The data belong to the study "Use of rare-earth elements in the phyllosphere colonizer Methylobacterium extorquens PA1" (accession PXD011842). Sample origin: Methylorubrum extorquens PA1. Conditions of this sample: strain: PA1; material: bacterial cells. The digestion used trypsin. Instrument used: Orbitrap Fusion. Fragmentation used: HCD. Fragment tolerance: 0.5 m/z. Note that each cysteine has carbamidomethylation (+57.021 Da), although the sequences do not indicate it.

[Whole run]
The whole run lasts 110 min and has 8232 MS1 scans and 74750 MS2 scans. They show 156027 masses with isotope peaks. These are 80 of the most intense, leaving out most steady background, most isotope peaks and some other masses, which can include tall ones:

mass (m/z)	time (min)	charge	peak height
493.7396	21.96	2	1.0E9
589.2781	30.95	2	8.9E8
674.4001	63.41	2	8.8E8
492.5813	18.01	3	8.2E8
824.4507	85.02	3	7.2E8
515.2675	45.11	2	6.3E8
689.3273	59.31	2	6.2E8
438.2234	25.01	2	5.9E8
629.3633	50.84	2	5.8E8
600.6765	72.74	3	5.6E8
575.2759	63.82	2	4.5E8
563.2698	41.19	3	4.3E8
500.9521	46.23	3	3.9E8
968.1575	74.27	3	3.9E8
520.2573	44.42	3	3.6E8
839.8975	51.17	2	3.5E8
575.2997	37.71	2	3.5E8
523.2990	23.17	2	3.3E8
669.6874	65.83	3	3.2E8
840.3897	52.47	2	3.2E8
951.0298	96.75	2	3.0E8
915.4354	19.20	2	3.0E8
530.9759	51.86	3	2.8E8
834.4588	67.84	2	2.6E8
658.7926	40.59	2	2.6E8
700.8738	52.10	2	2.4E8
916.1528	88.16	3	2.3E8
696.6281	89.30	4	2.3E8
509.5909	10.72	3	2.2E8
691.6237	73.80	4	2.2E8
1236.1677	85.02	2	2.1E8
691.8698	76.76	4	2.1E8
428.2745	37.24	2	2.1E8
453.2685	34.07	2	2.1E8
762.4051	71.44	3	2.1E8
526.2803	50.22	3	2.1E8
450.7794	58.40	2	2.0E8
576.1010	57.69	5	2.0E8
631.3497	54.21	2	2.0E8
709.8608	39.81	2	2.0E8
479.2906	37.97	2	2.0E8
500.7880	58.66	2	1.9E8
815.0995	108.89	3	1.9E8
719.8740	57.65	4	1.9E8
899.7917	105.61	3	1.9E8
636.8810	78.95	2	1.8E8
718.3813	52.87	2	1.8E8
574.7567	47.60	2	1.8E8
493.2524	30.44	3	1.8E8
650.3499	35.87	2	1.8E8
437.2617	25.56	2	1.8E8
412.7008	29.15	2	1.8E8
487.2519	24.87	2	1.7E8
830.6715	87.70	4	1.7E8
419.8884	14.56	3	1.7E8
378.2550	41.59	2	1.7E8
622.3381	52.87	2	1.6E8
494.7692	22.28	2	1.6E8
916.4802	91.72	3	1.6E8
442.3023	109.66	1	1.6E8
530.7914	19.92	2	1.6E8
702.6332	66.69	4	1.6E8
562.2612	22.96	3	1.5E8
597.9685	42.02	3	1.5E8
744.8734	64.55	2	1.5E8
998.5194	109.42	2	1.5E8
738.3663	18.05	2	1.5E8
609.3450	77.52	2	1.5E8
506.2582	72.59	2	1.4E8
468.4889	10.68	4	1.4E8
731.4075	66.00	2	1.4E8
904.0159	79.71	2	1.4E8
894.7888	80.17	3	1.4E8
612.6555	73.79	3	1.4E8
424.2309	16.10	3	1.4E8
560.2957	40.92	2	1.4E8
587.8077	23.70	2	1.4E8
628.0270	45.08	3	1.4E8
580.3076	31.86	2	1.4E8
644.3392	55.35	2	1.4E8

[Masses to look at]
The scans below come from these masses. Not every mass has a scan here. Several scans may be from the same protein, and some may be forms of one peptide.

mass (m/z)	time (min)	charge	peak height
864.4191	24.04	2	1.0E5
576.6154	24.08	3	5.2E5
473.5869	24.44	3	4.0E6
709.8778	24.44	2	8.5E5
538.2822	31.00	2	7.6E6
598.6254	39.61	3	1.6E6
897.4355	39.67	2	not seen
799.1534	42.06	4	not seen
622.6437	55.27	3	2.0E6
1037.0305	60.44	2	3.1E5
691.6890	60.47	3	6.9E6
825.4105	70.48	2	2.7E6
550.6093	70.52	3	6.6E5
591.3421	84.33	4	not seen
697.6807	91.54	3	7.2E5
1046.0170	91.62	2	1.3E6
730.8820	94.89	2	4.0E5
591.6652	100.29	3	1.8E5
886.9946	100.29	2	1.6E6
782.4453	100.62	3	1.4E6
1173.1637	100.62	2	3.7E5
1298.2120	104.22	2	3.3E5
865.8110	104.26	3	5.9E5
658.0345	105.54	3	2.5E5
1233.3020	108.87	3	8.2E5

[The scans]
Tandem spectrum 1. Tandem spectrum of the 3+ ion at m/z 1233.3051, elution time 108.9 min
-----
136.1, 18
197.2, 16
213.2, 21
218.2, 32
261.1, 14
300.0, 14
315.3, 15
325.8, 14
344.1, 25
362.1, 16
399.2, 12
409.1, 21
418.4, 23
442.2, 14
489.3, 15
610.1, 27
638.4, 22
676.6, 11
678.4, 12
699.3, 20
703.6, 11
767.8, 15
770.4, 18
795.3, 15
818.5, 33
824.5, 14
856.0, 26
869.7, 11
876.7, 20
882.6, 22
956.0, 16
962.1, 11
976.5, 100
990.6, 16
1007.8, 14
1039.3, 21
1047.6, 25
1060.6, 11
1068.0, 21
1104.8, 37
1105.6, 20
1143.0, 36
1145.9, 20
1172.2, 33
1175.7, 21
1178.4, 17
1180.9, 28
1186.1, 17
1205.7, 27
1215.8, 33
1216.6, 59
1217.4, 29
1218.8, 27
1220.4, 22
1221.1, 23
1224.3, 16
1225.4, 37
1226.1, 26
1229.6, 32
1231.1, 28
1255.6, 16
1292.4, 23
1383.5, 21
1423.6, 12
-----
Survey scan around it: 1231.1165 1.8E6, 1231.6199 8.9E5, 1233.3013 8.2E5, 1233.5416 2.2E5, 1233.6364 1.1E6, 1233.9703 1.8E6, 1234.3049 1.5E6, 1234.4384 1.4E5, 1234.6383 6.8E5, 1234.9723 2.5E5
Interpreted peaks:
m/z 218.2: y(2) +AK
m/z 418.4: y(4) +SI
m/z 489.3: y(5) +A
m/z 703.6: y(7) +TL
m/z 818.5: y(8) +D
m/z 976.5: y(10) +GT
m/z 1047.6: y(11) +A
m/z 1104.8: y(12) +G
m/z 399.2: b(4)
m/z 882.6: b(9)
m/z 638.4: b(7)-H2O
m/z 136.1: Y immonium
m/z 1105.6: y(12) iso1
Proposed sequence: MAPVSIGLILDEQPDLTYPYTYLGAGTDTLASIAK (0.90)
Protein: NADH-quinone oxidoreductase (KEC54_06145, A0AAX3WHX7, Methylorubrum extorquens)

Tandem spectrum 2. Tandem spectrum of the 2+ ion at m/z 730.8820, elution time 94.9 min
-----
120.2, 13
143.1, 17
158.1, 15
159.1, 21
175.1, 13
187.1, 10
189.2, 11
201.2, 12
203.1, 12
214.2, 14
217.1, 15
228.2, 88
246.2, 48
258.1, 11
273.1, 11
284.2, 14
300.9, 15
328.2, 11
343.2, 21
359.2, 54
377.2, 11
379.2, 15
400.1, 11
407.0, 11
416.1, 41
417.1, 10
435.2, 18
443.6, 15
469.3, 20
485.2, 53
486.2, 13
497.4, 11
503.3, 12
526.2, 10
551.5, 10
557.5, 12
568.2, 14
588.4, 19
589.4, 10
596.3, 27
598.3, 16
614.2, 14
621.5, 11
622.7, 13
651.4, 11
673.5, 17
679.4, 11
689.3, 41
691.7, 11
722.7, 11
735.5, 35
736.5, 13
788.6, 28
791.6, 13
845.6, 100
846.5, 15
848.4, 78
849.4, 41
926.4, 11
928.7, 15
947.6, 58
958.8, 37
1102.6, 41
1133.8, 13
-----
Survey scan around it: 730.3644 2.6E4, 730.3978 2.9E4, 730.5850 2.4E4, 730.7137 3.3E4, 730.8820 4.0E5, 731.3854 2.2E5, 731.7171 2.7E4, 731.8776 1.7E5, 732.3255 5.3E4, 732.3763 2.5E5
Interpreted peaks:
m/z 175.1: y(1) +R
m/z 246.2: y(2) +A
m/z 588.4: y(5) +NLD
m/z 689.3: y(6) +T
m/z 788.6: y(7) +V
m/z 845.6: y(8) +G
m/z 958.8: y(9) +L
m/z 1102.6: y(11) +GS
m/z 228.2: b(2) +[Carbamyl]-AL
m/z 359.2: b(3) +M
m/z 416.1: b(4) +G
m/z 503.3: b(5) +S
m/z 673.5: b(7) +LG
m/z 158.1: y(1)-NH3
m/z 343.2: y(3)-H2O
m/z 485.2: b(5)-H2O
m/z 598.3: b(6)-H2O
m/z 417.1: b(4) iso1
m/z 486.2: b(5)-H2O iso1
m/z 589.4: y(5) iso1
m/z 846.5: y(8) iso1
Proposed sequence: [Carbamyl]-ALMGSLGVTNLDAR (0.90)
Protein: a variant or close relative of NADH-quinone oxidoreductase (KEC54_06145, A0AAX3WHX7, Methylorubrum extorquens)

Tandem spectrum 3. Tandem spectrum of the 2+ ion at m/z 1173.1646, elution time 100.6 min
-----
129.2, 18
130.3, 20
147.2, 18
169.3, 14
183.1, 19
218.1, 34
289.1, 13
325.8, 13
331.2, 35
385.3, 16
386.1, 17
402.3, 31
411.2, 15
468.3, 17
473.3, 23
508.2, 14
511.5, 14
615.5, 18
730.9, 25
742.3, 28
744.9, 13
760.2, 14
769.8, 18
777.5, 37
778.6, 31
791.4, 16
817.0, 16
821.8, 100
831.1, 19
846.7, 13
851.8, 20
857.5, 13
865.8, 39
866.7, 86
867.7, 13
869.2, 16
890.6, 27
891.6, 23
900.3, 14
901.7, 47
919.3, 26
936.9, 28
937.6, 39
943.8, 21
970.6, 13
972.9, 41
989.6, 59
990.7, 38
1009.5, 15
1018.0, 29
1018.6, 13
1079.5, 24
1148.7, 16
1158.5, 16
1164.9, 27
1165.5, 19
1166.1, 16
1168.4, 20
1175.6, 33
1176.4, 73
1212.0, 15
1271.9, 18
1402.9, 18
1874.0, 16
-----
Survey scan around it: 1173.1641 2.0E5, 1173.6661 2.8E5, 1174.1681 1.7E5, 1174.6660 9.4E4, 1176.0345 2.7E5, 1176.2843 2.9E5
Interpreted peaks:
m/z 147.2: y(1) +K
m/z 218.1: y(2) +A
m/z 331.2: y(3) +L
m/z 402.3: y(4) +A
m/z 473.3: y(5) +A
m/z 615.5: y(7) +AA
m/z 943.8: y(11)
m/z 1018.0: y(22)++
m/z 183.1: b(2) +[Gln->pyro-Glu]-QA
m/z 468.3: b(4) +ER
m/z 777.5: b(7) +PLV
m/z 890.6: b(8) +I
m/z 989.6: b(9) +V
m/z 1175.6: b(11) +GE
m/z 1402.9: b(14) +GGL
m/z 901.7: b(19)++
m/z 972.9: b(21)++ +AA
m/z 129.2: y(1)-H2O
m/z 385.3: y(4)-NH3
m/z 760.2: b(7)-NH3
m/z 1158.5: b(11)-NH3
m/z 1018.6: a(10)
m/z 990.7: b(9) iso1
Proposed sequence: [Gln->pyro-Glu]-QAERPLVIVGEGGLGSLAAAAALAK (0.99)
Protein: NADH-quinone oxidoreductase (KEC54_06145, A0AAX3WHX7, Methylorubrum extorquens)

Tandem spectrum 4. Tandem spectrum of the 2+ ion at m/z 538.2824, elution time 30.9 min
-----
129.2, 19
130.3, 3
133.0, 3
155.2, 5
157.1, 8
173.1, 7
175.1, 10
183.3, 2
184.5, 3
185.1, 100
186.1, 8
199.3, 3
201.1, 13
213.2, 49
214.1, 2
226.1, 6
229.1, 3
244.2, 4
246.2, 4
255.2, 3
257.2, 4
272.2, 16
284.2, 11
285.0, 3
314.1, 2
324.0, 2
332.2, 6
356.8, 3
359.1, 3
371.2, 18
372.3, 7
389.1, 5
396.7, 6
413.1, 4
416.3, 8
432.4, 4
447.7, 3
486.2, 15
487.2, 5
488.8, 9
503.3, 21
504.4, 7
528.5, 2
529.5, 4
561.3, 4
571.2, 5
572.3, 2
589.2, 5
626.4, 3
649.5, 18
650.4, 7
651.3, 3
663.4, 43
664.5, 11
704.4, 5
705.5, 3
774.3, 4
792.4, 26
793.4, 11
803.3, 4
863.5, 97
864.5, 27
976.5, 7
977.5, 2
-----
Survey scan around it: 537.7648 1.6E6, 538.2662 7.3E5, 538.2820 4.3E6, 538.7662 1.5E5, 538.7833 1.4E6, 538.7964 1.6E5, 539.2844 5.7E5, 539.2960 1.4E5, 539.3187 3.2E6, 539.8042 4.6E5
Interpreted peaks:
m/z 175.1: y(1) +R
m/z 246.2: y(2) +A
m/z 416.3: y(4) +GL
m/z 503.3: y(5) +S
m/z 663.4: y(6) +C
m/z 332.2: y(6)++
m/z 792.4: y(7) +E
m/z 396.7: y(7)++
m/z 863.5: y(8) +A
m/z 976.5: y(9) +L
m/z 488.8: y(9)++
m/z 213.2: b(2) +VL
m/z 284.2: b(3) +A
m/z 157.1: y(1)-H2O
m/z 229.1: y(2)-NH3
m/z 486.2: y(5)-NH3
m/z 774.3: y(7)-H2O
m/z 185.1: a(2)
m/z 487.2: y(5)-NH3 iso1
m/z 504.4: y(5) iso1
m/z 664.5: y(6) iso1
m/z 793.4: y(7) iso1
m/z 864.5: y(8) iso1
m/z 977.5: y(9) iso1
Proposed sequence: VLAECSGLAR (0.99)
Protein: NADH-quinone oxidoreductase (KEC54_06145, A0AAX3WHX7, Methylorubrum extorquens)

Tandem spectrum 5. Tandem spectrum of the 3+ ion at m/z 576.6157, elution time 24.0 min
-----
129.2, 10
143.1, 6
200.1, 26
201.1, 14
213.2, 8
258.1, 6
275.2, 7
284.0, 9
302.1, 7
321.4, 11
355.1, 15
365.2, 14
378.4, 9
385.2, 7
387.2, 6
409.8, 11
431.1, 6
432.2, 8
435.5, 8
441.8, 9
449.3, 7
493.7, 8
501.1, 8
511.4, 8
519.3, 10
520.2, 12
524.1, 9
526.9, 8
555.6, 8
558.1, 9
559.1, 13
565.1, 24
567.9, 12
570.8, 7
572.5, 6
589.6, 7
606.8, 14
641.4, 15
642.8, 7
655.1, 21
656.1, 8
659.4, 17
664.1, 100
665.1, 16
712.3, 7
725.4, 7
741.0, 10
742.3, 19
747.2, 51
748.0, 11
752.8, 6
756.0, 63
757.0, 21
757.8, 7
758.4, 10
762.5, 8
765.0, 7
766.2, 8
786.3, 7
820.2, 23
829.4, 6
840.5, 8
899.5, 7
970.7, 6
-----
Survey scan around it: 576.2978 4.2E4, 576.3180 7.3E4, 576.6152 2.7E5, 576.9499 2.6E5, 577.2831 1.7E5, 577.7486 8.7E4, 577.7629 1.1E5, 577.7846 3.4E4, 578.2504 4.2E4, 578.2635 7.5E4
Interpreted peaks:
m/z 899.5: y(8)
m/z 501.1: b(4)
m/z 659.4: b(6) +AS
m/z 758.4: b(7) +V
m/z 829.4: b(8) +A
m/z 558.1: b(10)++ +ER
m/z 664.1: b(12)++ +PD
m/z 712.3: b(13)++ +P
m/z 756.0: b(14)++ +S
m/z 820.2: b(15)++ +Q
m/z 200.1: y(2)-H2O
m/z 385.2: y(4)-NH3
m/z 641.4: b(6)-H2O
m/z 747.2: b(14)-H2O++
Proposed sequence: DRQTASVAERPDPSQA (0.99)
Protein: N5-carboxyaminoimidazole ribonucleotide mutase (purE, A0A2N9AT94, Methylorubrum extorquens)

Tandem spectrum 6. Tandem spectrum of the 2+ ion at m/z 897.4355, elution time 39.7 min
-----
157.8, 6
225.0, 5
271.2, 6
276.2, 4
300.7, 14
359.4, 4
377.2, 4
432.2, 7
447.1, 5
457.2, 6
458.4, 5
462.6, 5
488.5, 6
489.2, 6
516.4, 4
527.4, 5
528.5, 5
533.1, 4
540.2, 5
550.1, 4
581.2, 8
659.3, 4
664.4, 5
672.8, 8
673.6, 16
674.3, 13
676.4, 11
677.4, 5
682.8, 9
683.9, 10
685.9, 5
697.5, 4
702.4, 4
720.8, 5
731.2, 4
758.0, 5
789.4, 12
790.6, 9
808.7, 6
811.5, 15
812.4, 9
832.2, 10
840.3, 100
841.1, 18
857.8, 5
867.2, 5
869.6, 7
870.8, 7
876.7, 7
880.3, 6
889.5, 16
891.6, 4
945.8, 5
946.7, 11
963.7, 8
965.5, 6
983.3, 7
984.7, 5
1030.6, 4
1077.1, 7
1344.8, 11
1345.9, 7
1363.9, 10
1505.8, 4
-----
Interpreted peaks:
m/z 488.5: y(4)
m/z 811.5: y(7) +PPE
m/z 840.3: y(15)++
m/z 432.2: b(3) +DCR
m/z 983.3: b(9)
m/z 697.5: y(6)-NH3
m/z 1344.8: y(13)-H2O
m/z 672.8: y(13)-H2O++
m/z 965.5: b(9)-H2O
m/z 812.4: y(7) iso1
m/z 1345.9: y(13)-H2O iso1
Proposed sequence: DCRPGPNGEPPEVLTR (0.90)
Protein: NADH-quinone oxidoreductase (KEC54_06145, A0AAX3WHX7, Methylorubrum extorquens)

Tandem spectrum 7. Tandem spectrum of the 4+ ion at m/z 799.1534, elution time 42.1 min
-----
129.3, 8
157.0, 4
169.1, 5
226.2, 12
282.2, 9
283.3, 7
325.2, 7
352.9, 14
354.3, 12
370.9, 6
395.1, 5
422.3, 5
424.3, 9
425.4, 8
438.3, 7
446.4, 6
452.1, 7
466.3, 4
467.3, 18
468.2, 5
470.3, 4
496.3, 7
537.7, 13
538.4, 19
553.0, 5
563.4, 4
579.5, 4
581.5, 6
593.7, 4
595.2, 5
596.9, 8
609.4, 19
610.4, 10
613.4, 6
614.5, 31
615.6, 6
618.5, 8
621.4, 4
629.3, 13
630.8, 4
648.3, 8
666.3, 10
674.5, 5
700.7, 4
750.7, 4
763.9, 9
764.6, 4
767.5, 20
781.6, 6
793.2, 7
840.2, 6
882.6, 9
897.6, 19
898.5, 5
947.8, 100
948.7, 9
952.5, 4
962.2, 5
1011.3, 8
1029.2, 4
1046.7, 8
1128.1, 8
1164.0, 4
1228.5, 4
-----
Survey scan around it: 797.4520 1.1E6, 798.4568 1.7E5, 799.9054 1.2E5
Interpreted peaks:
m/z 840.2: y(15)++
m/z 897.6: y(16)++ +D
m/z 1011.3: y(18)++ +VK
m/z 1046.7: y(19)++ +A
m/z 947.8: y(26)+++
m/z 129.3: b(2) +GA
m/z 226.2: b(3) +P
m/z 354.3: b(4) +K
m/z 621.4: b(7) +PVA
Proposed sequence: GAPKPVASCAYAVKDCRPGPNGEPPEVLTR (0.90)
Protein: NADH-quinone oxidoreductase (KEC54_06145, A0AAX3WHX7, Methylorubrum extorquens)

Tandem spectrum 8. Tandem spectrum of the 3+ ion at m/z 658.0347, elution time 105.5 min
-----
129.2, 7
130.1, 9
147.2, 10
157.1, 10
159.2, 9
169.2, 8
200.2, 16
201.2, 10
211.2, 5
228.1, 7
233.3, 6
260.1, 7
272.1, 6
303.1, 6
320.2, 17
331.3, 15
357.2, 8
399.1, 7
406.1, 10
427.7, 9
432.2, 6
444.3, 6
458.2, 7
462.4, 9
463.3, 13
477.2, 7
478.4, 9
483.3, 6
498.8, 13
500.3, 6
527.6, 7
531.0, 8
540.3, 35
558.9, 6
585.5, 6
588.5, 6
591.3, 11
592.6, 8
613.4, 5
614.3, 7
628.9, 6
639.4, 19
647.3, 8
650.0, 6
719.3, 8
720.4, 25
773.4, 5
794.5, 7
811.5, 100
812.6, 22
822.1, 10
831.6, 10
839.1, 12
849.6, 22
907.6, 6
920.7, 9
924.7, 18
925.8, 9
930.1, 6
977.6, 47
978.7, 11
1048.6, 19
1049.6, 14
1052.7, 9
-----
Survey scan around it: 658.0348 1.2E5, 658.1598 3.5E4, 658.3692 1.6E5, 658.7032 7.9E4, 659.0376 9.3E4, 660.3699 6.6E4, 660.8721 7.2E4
Interpreted peaks:
m/z 147.2: y(1) +K
m/z 260.1: y(2) +L
m/z 331.3: y(3) +A
m/z 478.4: y(4) +F
m/z 591.3: y(5) +I
m/z 720.4: y(6) +E
m/z 849.6: y(7) +E
m/z 920.7: y(8) +A
m/z 977.6: y(9) +G
m/z 1048.6: y(10) +A
m/z 773.4: y(15)++
m/z 200.2: b(1) +[Carbamyl]-R
m/z 540.3: b(5)
m/z 639.4: b(6) +V
m/z 320.2: b(6)++
m/z 811.5: b(8) +GD
m/z 406.1: b(8)++
m/z 924.7: b(9) +L
m/z 498.8: b(10)++ +A
m/z 1052.7: b(11) +G
m/z 130.1: y(1)-NH3
m/z 794.5: b(8)-NH3
m/z 907.6: b(9)-NH3
m/z 812.6: b(8) iso1
m/z 925.8: b(9) iso1
m/z 978.7: y(9) iso1
m/z 1049.6: y(10) iso1
Proposed sequence: [Carbamyl]-RVGALVGDLAGAEEIFALK (0.65); else other (0.35)
Protein: NADH-quinone oxidoreductase (KEC54_06145, A0AAX3WHX7, Methylorubrum extorquens), if the peptide is right

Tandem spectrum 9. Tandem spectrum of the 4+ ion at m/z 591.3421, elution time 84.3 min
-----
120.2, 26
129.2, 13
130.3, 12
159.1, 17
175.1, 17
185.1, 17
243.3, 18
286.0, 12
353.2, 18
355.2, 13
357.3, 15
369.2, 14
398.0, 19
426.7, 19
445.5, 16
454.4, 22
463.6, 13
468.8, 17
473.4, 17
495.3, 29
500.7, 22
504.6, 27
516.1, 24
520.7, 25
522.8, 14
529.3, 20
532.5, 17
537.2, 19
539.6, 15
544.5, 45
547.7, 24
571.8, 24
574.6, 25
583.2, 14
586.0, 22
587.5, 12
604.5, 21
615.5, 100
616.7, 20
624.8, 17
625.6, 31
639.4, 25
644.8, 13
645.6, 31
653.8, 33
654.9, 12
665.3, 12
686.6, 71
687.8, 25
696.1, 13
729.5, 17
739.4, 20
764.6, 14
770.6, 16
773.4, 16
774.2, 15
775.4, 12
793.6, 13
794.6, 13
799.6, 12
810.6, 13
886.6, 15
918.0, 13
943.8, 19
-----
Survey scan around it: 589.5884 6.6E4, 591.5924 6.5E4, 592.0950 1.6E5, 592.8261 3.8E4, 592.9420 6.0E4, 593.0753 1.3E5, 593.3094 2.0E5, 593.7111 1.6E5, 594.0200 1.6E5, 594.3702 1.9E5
Against scan 3, the neutral mass is about 17.02 Da heavier. Recurring here: scan 3's y(5), y(7) and y(11). Moved by the same mass: that scan's b(7) to 794.6.
Interpreted peaks:
m/z 473.4: y(5)
m/z 544.5: y(6) +A
m/z 615.5: y(7) +A
m/z 686.6: y(8) +A
m/z 799.6: y(9) +L
m/z 886.6: y(10) +S
m/z 943.8: y(11) +G
m/z 529.3: y(12)++ +L
m/z 586.0: y(14)++ +GG
m/z 243.3: b(4)++
m/z 794.6: b(7) +PLV
m/z 398.0: b(7)++
m/z 454.4: b(8)++ +I
m/z 532.5: b(10)++ +VG
m/z 625.6: b(12)++ +EG
m/z 653.8: b(13)++ +G
m/z 129.2: y(1)-H2O
Proposed sequence: QAERPLVIVGEGGLGSLAAAAALAK (0.99)
Protein: NADH-quinone oxidoreductase (KEC54_06145, A0AAX3WHX7, Methylorubrum extorquens)

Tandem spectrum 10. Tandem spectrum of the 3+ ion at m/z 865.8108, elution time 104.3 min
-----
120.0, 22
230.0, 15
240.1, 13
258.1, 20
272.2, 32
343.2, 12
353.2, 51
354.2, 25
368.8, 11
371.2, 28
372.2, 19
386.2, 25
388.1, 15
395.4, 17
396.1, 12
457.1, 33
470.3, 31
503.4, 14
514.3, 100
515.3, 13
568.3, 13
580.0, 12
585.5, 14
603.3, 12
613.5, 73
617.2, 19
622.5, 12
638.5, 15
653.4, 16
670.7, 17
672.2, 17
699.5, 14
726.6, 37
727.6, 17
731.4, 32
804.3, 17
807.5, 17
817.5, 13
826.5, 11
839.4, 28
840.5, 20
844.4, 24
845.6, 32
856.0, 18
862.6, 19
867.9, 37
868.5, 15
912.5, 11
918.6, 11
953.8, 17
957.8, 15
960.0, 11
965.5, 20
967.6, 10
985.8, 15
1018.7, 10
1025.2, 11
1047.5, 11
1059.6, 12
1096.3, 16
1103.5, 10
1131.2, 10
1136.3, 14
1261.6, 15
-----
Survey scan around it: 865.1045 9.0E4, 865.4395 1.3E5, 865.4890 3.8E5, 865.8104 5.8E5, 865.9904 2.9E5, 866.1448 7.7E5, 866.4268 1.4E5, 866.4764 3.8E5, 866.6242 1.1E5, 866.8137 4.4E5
Interpreted peaks:
m/z 272.2: y(2) +PR
m/z 386.2: y(3) +N
m/z 457.1: y(4) +A
m/z 514.3: y(5) +G
m/z 613.5: y(6) +V
m/z 726.6: y(7) +I
m/z 839.4: y(8) +L
m/z 867.9: y(17)++
m/z 862.6: b(9)
m/z 731.4: b(8)-H2O
m/z 515.3: y(5) iso1
m/z 727.6: y(7) iso1
m/z 840.5: y(8) iso1
Proposed sequence: AAYTLGATIPGIEQADAILIVGANPR (0.90)
Protein: NADH-quinone oxidoreductase (KEC54_06145, A0AAX3WHX7, Methylorubrum extorquens)

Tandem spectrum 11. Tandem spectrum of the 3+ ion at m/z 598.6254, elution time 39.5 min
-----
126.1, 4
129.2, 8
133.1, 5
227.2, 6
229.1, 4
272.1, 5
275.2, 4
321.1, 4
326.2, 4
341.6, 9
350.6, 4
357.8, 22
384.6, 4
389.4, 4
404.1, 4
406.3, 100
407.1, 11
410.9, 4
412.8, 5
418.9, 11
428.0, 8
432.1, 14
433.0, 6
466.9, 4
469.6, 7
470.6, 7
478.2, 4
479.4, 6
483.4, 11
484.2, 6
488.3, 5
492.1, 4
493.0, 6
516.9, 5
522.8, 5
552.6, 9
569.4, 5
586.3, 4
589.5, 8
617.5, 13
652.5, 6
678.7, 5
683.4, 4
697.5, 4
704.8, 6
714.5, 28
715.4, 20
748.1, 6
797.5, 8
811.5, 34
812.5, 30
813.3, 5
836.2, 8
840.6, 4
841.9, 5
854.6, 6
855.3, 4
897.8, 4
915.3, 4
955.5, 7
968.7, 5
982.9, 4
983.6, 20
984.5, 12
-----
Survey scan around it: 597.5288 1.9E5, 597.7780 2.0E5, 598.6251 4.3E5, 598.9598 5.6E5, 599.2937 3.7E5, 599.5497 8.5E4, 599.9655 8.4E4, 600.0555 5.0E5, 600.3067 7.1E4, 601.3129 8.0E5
The same neutral mass as scan 6, in a different charge state and at about the same time. The peaks in common include scan 6's b(3), b(9), y(4) and y(7).
Interpreted peaks:
m/z 389.4: y(3) +LTR
m/z 488.3: y(4) +V
m/z 617.5: y(5) +E
m/z 714.5: y(6) +P
m/z 357.8: y(6)++
m/z 811.5: y(7) +P
m/z 406.3: y(7)++
m/z 432.1: b(3) +DCR
m/z 586.3: b(5) +PG
m/z 683.4: b(6) +P
m/z 797.5: b(7) +N
m/z 854.6: b(8) +G
m/z 428.0: b(8)++
m/z 983.6: b(9) +E
m/z 589.5: b(11)++ +PP
m/z 697.5: y(6)-NH3
m/z 569.4: b(5)-NH3
m/z 418.9: b(8)-H2O++
m/z 483.4: b(9)-H2O++
m/z 984.5: b(9) iso1
Proposed sequence: DCRPGPNGEPPEVLTR (0.99)
Protein: NADH-quinone oxidoreductase (KEC54_06145, A0AAX3WHX7, Methylorubrum extorquens)

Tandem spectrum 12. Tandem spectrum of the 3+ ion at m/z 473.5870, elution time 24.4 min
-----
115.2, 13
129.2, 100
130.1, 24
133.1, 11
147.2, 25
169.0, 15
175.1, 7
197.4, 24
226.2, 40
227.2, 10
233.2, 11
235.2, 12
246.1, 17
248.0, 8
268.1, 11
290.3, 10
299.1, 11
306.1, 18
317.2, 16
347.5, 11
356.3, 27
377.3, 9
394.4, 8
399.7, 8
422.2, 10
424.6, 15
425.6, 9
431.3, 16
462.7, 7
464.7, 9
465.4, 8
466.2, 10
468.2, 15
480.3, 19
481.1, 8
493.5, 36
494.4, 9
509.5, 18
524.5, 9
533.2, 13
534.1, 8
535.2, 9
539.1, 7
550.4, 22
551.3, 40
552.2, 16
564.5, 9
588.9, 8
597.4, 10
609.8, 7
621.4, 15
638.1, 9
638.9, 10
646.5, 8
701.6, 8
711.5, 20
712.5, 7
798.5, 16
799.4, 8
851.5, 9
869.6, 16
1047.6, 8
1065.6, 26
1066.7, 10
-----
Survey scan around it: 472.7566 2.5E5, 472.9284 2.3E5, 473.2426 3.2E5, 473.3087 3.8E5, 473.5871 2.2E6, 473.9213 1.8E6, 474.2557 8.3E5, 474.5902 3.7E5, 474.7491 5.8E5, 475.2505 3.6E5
Relative to scan 7, the neutral mass is about 1774.85 Da lighter. Recurring here: scan 7's b(2), b(3) and b(7).
Interpreted peaks:
m/z 147.2: y(1) +K
m/z 317.2: y(3) +AV
m/z 480.3: y(4) +Y
m/z 551.3: y(5) +A
m/z 711.5: y(6) +C
m/z 356.3: y(6)++
m/z 798.5: y(7) +S
m/z 399.7: y(7)++
m/z 869.6: y(8) +A
m/z 1065.6: y(10) +PV
m/z 597.4: y(11)++ +K
m/z 431.3: y(12)+++ +P
m/z 129.2: b(2) +GA
m/z 226.2: b(3) +P
m/z 550.4: b(6) +KPV
m/z 621.4: b(7) +A
m/z 1047.6: y(10)-H2O
m/z 524.5: y(10)-H2O++
m/z 851.5: y(8)-H2O or b(9)-NH3
m/z 552.2: y(5) iso1
m/z 712.5: y(6) iso1
m/z 799.4: y(7) iso1
m/z 1066.7: y(10) iso1
Proposed sequence: GAPKPVASCAYAVK (0.99)
Protein: NADH-quinone oxidoreductase (KEC54_06145, A0AAX3WHX7, Methylorubrum extorquens)

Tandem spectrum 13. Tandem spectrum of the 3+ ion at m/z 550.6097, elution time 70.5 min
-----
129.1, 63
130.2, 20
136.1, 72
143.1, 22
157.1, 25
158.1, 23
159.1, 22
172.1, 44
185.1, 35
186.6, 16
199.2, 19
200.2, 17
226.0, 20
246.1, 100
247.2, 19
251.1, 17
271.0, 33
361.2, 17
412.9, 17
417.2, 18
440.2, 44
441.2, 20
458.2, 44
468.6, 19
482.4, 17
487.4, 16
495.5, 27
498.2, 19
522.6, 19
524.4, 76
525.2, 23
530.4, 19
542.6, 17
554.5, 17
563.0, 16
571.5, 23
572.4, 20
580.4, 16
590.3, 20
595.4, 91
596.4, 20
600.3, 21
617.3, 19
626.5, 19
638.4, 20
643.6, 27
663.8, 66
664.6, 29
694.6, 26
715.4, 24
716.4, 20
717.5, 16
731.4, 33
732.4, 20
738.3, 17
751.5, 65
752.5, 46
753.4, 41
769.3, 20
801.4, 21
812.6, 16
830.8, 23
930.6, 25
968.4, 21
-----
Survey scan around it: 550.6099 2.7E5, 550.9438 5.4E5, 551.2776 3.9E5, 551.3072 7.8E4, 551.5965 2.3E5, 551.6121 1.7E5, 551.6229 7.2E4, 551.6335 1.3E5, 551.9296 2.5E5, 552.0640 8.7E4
Interpreted peaks:
m/z 246.1: y(2) +AR
m/z 361.2: y(3) +D
m/z 524.4: y(4) +Y
m/z 595.4: y(5) +A
m/z 694.6: y(6) +V
m/z 751.5: y(7) +G
m/z 468.6: y(9)++ +AL
m/z 487.4: b(5)
m/z 600.3: b(6) +L
m/z 715.4: b(7) +D
m/z 157.1: y(1)-H2O
m/z 136.1: Y immonium
m/z 525.2: y(4) iso1
m/z 596.4: y(5) iso1
Proposed sequence: NAAETLDALGVAYDAR (0.99)
Protein: N5-carboxyaminoimidazole ribonucleotide mutase (purE, A0A2N9AT94, Methylorubrum extorquens)

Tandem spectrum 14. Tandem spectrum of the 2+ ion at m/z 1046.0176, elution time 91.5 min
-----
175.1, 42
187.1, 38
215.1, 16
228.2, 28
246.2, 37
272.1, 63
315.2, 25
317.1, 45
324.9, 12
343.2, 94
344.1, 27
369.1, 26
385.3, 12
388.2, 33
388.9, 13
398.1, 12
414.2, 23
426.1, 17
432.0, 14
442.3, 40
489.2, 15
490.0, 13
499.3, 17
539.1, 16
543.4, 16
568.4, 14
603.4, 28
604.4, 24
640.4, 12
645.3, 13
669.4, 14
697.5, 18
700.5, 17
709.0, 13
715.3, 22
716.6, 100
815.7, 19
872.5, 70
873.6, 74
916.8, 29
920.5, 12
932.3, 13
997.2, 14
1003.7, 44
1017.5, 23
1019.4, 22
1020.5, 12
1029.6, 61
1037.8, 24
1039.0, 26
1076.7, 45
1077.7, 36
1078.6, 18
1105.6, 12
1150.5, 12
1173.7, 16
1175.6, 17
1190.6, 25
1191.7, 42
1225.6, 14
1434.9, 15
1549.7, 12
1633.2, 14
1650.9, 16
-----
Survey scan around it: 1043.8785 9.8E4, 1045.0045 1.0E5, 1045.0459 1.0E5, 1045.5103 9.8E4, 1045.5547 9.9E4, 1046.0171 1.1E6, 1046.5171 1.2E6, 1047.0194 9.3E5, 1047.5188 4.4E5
Interpreted peaks:
m/z 175.1: y(1) +R
m/z 246.2: y(2) +A
m/z 317.1: y(3) +A
m/z 388.2: y(4) +A
m/z 489.2: y(5) +T
m/z 603.4: y(6) +N
m/z 716.6: y(7) +L
m/z 872.5: y(9) +GV
m/z 1076.7: y(11) +GF
m/z 1190.6: y(12) +N
m/z 215.1: b(2) +DV
m/z 272.1: b(3) +G
m/z 343.2: b(4) +A
m/z 442.3: b(5) +V
m/z 543.4: b(6) +T
m/z 715.3: b(8) +DG
m/z 228.2: y(2)-H2O
m/z 640.4: b(7)-H2O
m/z 187.1: a(2)
m/z 315.2: a(4)
m/z 414.2: a(5)
m/z 1077.7: y(11) iso1
Proposed sequence: DVGAVTDGWNGFGVLNTAAAR (0.99)
Protein: NADH-quinone oxidoreductase (KEC54_06145, A0AAX3WHX7, Methylorubrum extorquens)

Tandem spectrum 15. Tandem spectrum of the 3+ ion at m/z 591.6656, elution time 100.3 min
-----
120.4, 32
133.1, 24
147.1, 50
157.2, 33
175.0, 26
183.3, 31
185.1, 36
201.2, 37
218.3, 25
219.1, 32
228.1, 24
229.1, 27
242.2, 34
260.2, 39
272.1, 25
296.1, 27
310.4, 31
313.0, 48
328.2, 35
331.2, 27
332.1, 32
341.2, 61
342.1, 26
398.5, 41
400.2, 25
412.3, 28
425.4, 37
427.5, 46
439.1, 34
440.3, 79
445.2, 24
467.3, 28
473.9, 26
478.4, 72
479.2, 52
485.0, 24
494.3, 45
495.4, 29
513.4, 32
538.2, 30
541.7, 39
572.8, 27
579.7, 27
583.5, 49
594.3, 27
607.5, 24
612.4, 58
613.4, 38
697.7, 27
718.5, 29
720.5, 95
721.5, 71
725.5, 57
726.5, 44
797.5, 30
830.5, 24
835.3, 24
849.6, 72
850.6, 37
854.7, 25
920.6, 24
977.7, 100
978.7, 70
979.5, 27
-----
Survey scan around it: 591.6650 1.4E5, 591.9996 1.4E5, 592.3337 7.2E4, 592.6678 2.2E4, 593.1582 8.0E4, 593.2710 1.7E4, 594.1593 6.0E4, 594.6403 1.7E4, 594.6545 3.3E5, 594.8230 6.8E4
Interpreted peaks:
m/z 147.1: y(1) +K
m/z 260.2: y(2) +L
m/z 331.2: y(3) +A
m/z 478.4: y(4) +F
m/z 720.5: y(6) +EI
m/z 849.6: y(7) +E
m/z 920.6: y(8) +A
m/z 977.7: y(9) +G
m/z 157.2: b(2) +VG
m/z 228.1: b(3) +A
m/z 341.2: b(4) +L
m/z 440.3: b(5) +V
m/z 612.4: b(7) +GD
m/z 725.5: b(8) +L
m/z 427.5: b(10)++ +AG
m/z 242.2: y(2)-H2O
m/z 594.3: b(7)-H2O
m/z 412.3: a(5)
m/z 850.6: y(7) iso1
m/z 978.7: y(9) iso1
Proposed sequence: VGALVGDLAGAEEIFALK (0.99)
Protein: NADH-quinone oxidoreductase (KEC54_06145, A0AAX3WHX7, Methylorubrum extorquens)

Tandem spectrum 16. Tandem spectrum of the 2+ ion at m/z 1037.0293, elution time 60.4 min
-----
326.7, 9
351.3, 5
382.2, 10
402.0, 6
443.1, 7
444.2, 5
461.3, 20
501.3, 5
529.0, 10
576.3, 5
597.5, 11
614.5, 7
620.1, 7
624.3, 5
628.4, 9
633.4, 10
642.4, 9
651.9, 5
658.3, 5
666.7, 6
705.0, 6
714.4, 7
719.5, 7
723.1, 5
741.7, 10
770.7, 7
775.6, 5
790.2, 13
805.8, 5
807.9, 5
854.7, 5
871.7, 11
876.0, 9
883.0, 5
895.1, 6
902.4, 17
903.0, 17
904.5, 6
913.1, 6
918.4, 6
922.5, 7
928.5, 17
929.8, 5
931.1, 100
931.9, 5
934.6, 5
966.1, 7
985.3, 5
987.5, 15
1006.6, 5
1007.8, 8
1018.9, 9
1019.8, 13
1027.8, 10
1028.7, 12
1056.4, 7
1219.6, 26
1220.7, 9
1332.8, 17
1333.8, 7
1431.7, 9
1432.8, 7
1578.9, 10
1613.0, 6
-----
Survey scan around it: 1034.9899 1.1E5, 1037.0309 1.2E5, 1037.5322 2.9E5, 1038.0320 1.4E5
Interpreted peaks:
m/z 461.3: y(5)
m/z 576.3: y(6) +D
m/z 633.4: y(7) +G
m/z 928.5: y(10) +GTH
m/z 1056.4: y(11) +Q
m/z 529.0: y(11)++
m/z 1219.6: y(12) +Y
m/z 1332.8: y(13) +I
m/z 1431.7: y(14) +V
m/z 1578.9: y(15) +F
m/z 790.2: y(15)++
m/z 902.4: y(18)++ +PGA
m/z 931.1: y(19)++ +G
m/z 987.5: y(20)++ +I
m/z 642.4: b(7)
m/z 741.7: b(8) +V
m/z 854.7: b(9) +I
m/z 1613.0: b(16)
m/z 624.3: b(7)-H2O
m/z 614.5: a(7)
m/z 1220.7: y(12) iso1
m/z 1333.8: y(13) iso1
m/z 1432.8: y(14) iso1
Proposed sequence: VIGPGAFVIYQGTHGDAGASR (0.99)
Protein: NADH-quinone oxidoreductase (KEC54_06145, A0AAX3WHX7, Methylorubrum extorquens)

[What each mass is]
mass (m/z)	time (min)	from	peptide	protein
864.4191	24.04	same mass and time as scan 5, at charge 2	DRQTASVAERPDPSQA	purE
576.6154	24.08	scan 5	DRQTASVAERPDPSQA	purE
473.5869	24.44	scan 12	GAPKPVASCAYAVK	NADH-quinone oxidoreductase (A0AAX3WHX7)
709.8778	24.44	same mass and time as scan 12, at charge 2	GAPKPVASCAYAVK	NADH-quinone oxidoreductase (A0AAX3WHX7)
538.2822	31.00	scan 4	VLAECSGLAR	NADH-quinone oxidoreductase (A0AAX3WHX7)
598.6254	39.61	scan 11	DCRPGPNGEPPEVLTR	NADH-quinone oxidoreductase (A0AAX3WHX7)
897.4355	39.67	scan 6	DCRPGPNGEPPEVLTR	NADH-quinone oxidoreductase (A0AAX3WHX7)
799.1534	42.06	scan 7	GAPKPVASCAYAVKDCRPGPNGEPPEVLTR	NADH-quinone oxidoreductase (A0AAX3WHX7)
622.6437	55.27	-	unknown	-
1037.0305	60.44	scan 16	VIGPGAFVIYQGTHGDAGASR	NADH-quinone oxidoreductase (A0AAX3WHX7)
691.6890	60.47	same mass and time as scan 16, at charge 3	VIGPGAFVIYQGTHGDAGASR	NADH-quinone oxidoreductase (A0AAX3WHX7)
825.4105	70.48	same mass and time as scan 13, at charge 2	NAAETLDALGVAYDAR	purE
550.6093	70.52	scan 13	NAAETLDALGVAYDAR	purE
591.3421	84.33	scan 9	QAERPLVIVGEGGLGSLAAAAALAK	NADH-quinone oxidoreductase (A0AAX3WHX7)
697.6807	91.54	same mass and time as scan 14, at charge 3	DVGAVTDGWNGFGVLNTAAAR	NADH-quinone oxidoreductase (A0AAX3WHX7)
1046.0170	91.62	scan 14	DVGAVTDGWNGFGVLNTAAAR	NADH-quinone oxidoreductase (A0AAX3WHX7)
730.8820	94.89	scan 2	[Carbamyl]-ALMGSLGVTNLDAR	a variant or close relative of NADH-quinone oxidoreductase (A0AAX3WHX7)
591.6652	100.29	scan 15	VGALVGDLAGAEEIFALK	NADH-quinone oxidoreductase (A0AAX3WHX7)
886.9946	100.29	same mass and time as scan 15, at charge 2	VGALVGDLAGAEEIFALK	NADH-quinone oxidoreductase (A0AAX3WHX7)
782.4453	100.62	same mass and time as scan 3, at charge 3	[Gln->pyro-Glu]-QAERPLVIVGEGGLGSLAAAAALAK	NADH-quinone oxidoreductase (A0AAX3WHX7)
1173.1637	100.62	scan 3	[Gln->pyro-Glu]-QAERPLVIVGEGGLGSLAAAAALAK	NADH-quinone oxidoreductase (A0AAX3WHX7)
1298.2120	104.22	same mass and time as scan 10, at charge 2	AAYTLGATIPGIEQADAILIVGANPR	NADH-quinone oxidoreductase (A0AAX3WHX7)
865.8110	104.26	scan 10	AAYTLGATIPGIEQADAILIVGANPR	NADH-quinone oxidoreductase (A0AAX3WHX7)
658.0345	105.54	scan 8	[Carbamyl]-RVGALVGDLAGAEEIFALK (uncertain)	NADH-quinone oxidoreductase (A0AAX3WHX7), if the peptide is right
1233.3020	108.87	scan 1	MAPVSIGLILDEQPDLTYPYTYLGAGTDTLASIAK	NADH-quinone oxidoreductase (A0AAX3WHX7)

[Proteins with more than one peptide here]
- Scans 1, 2, 3, 4, 6, 7, 9, 10, 11, 12, 14, 15 and 16: 11 peptides of NADH-quinone oxidoreductase (KEC54_06145, A0AAX3WHX7, Methylorubrum extorquens) or of its close relatives. Scan 8 may belong here too.
- Scans 5 and 13: 2 peptides of N5-carboxyaminoimidazole ribonucleotide mutase (purE, A0A2N9AT94, Methylorubrum extorquens). These scans cover residues 27-42 and 155-170 of its 170 residues.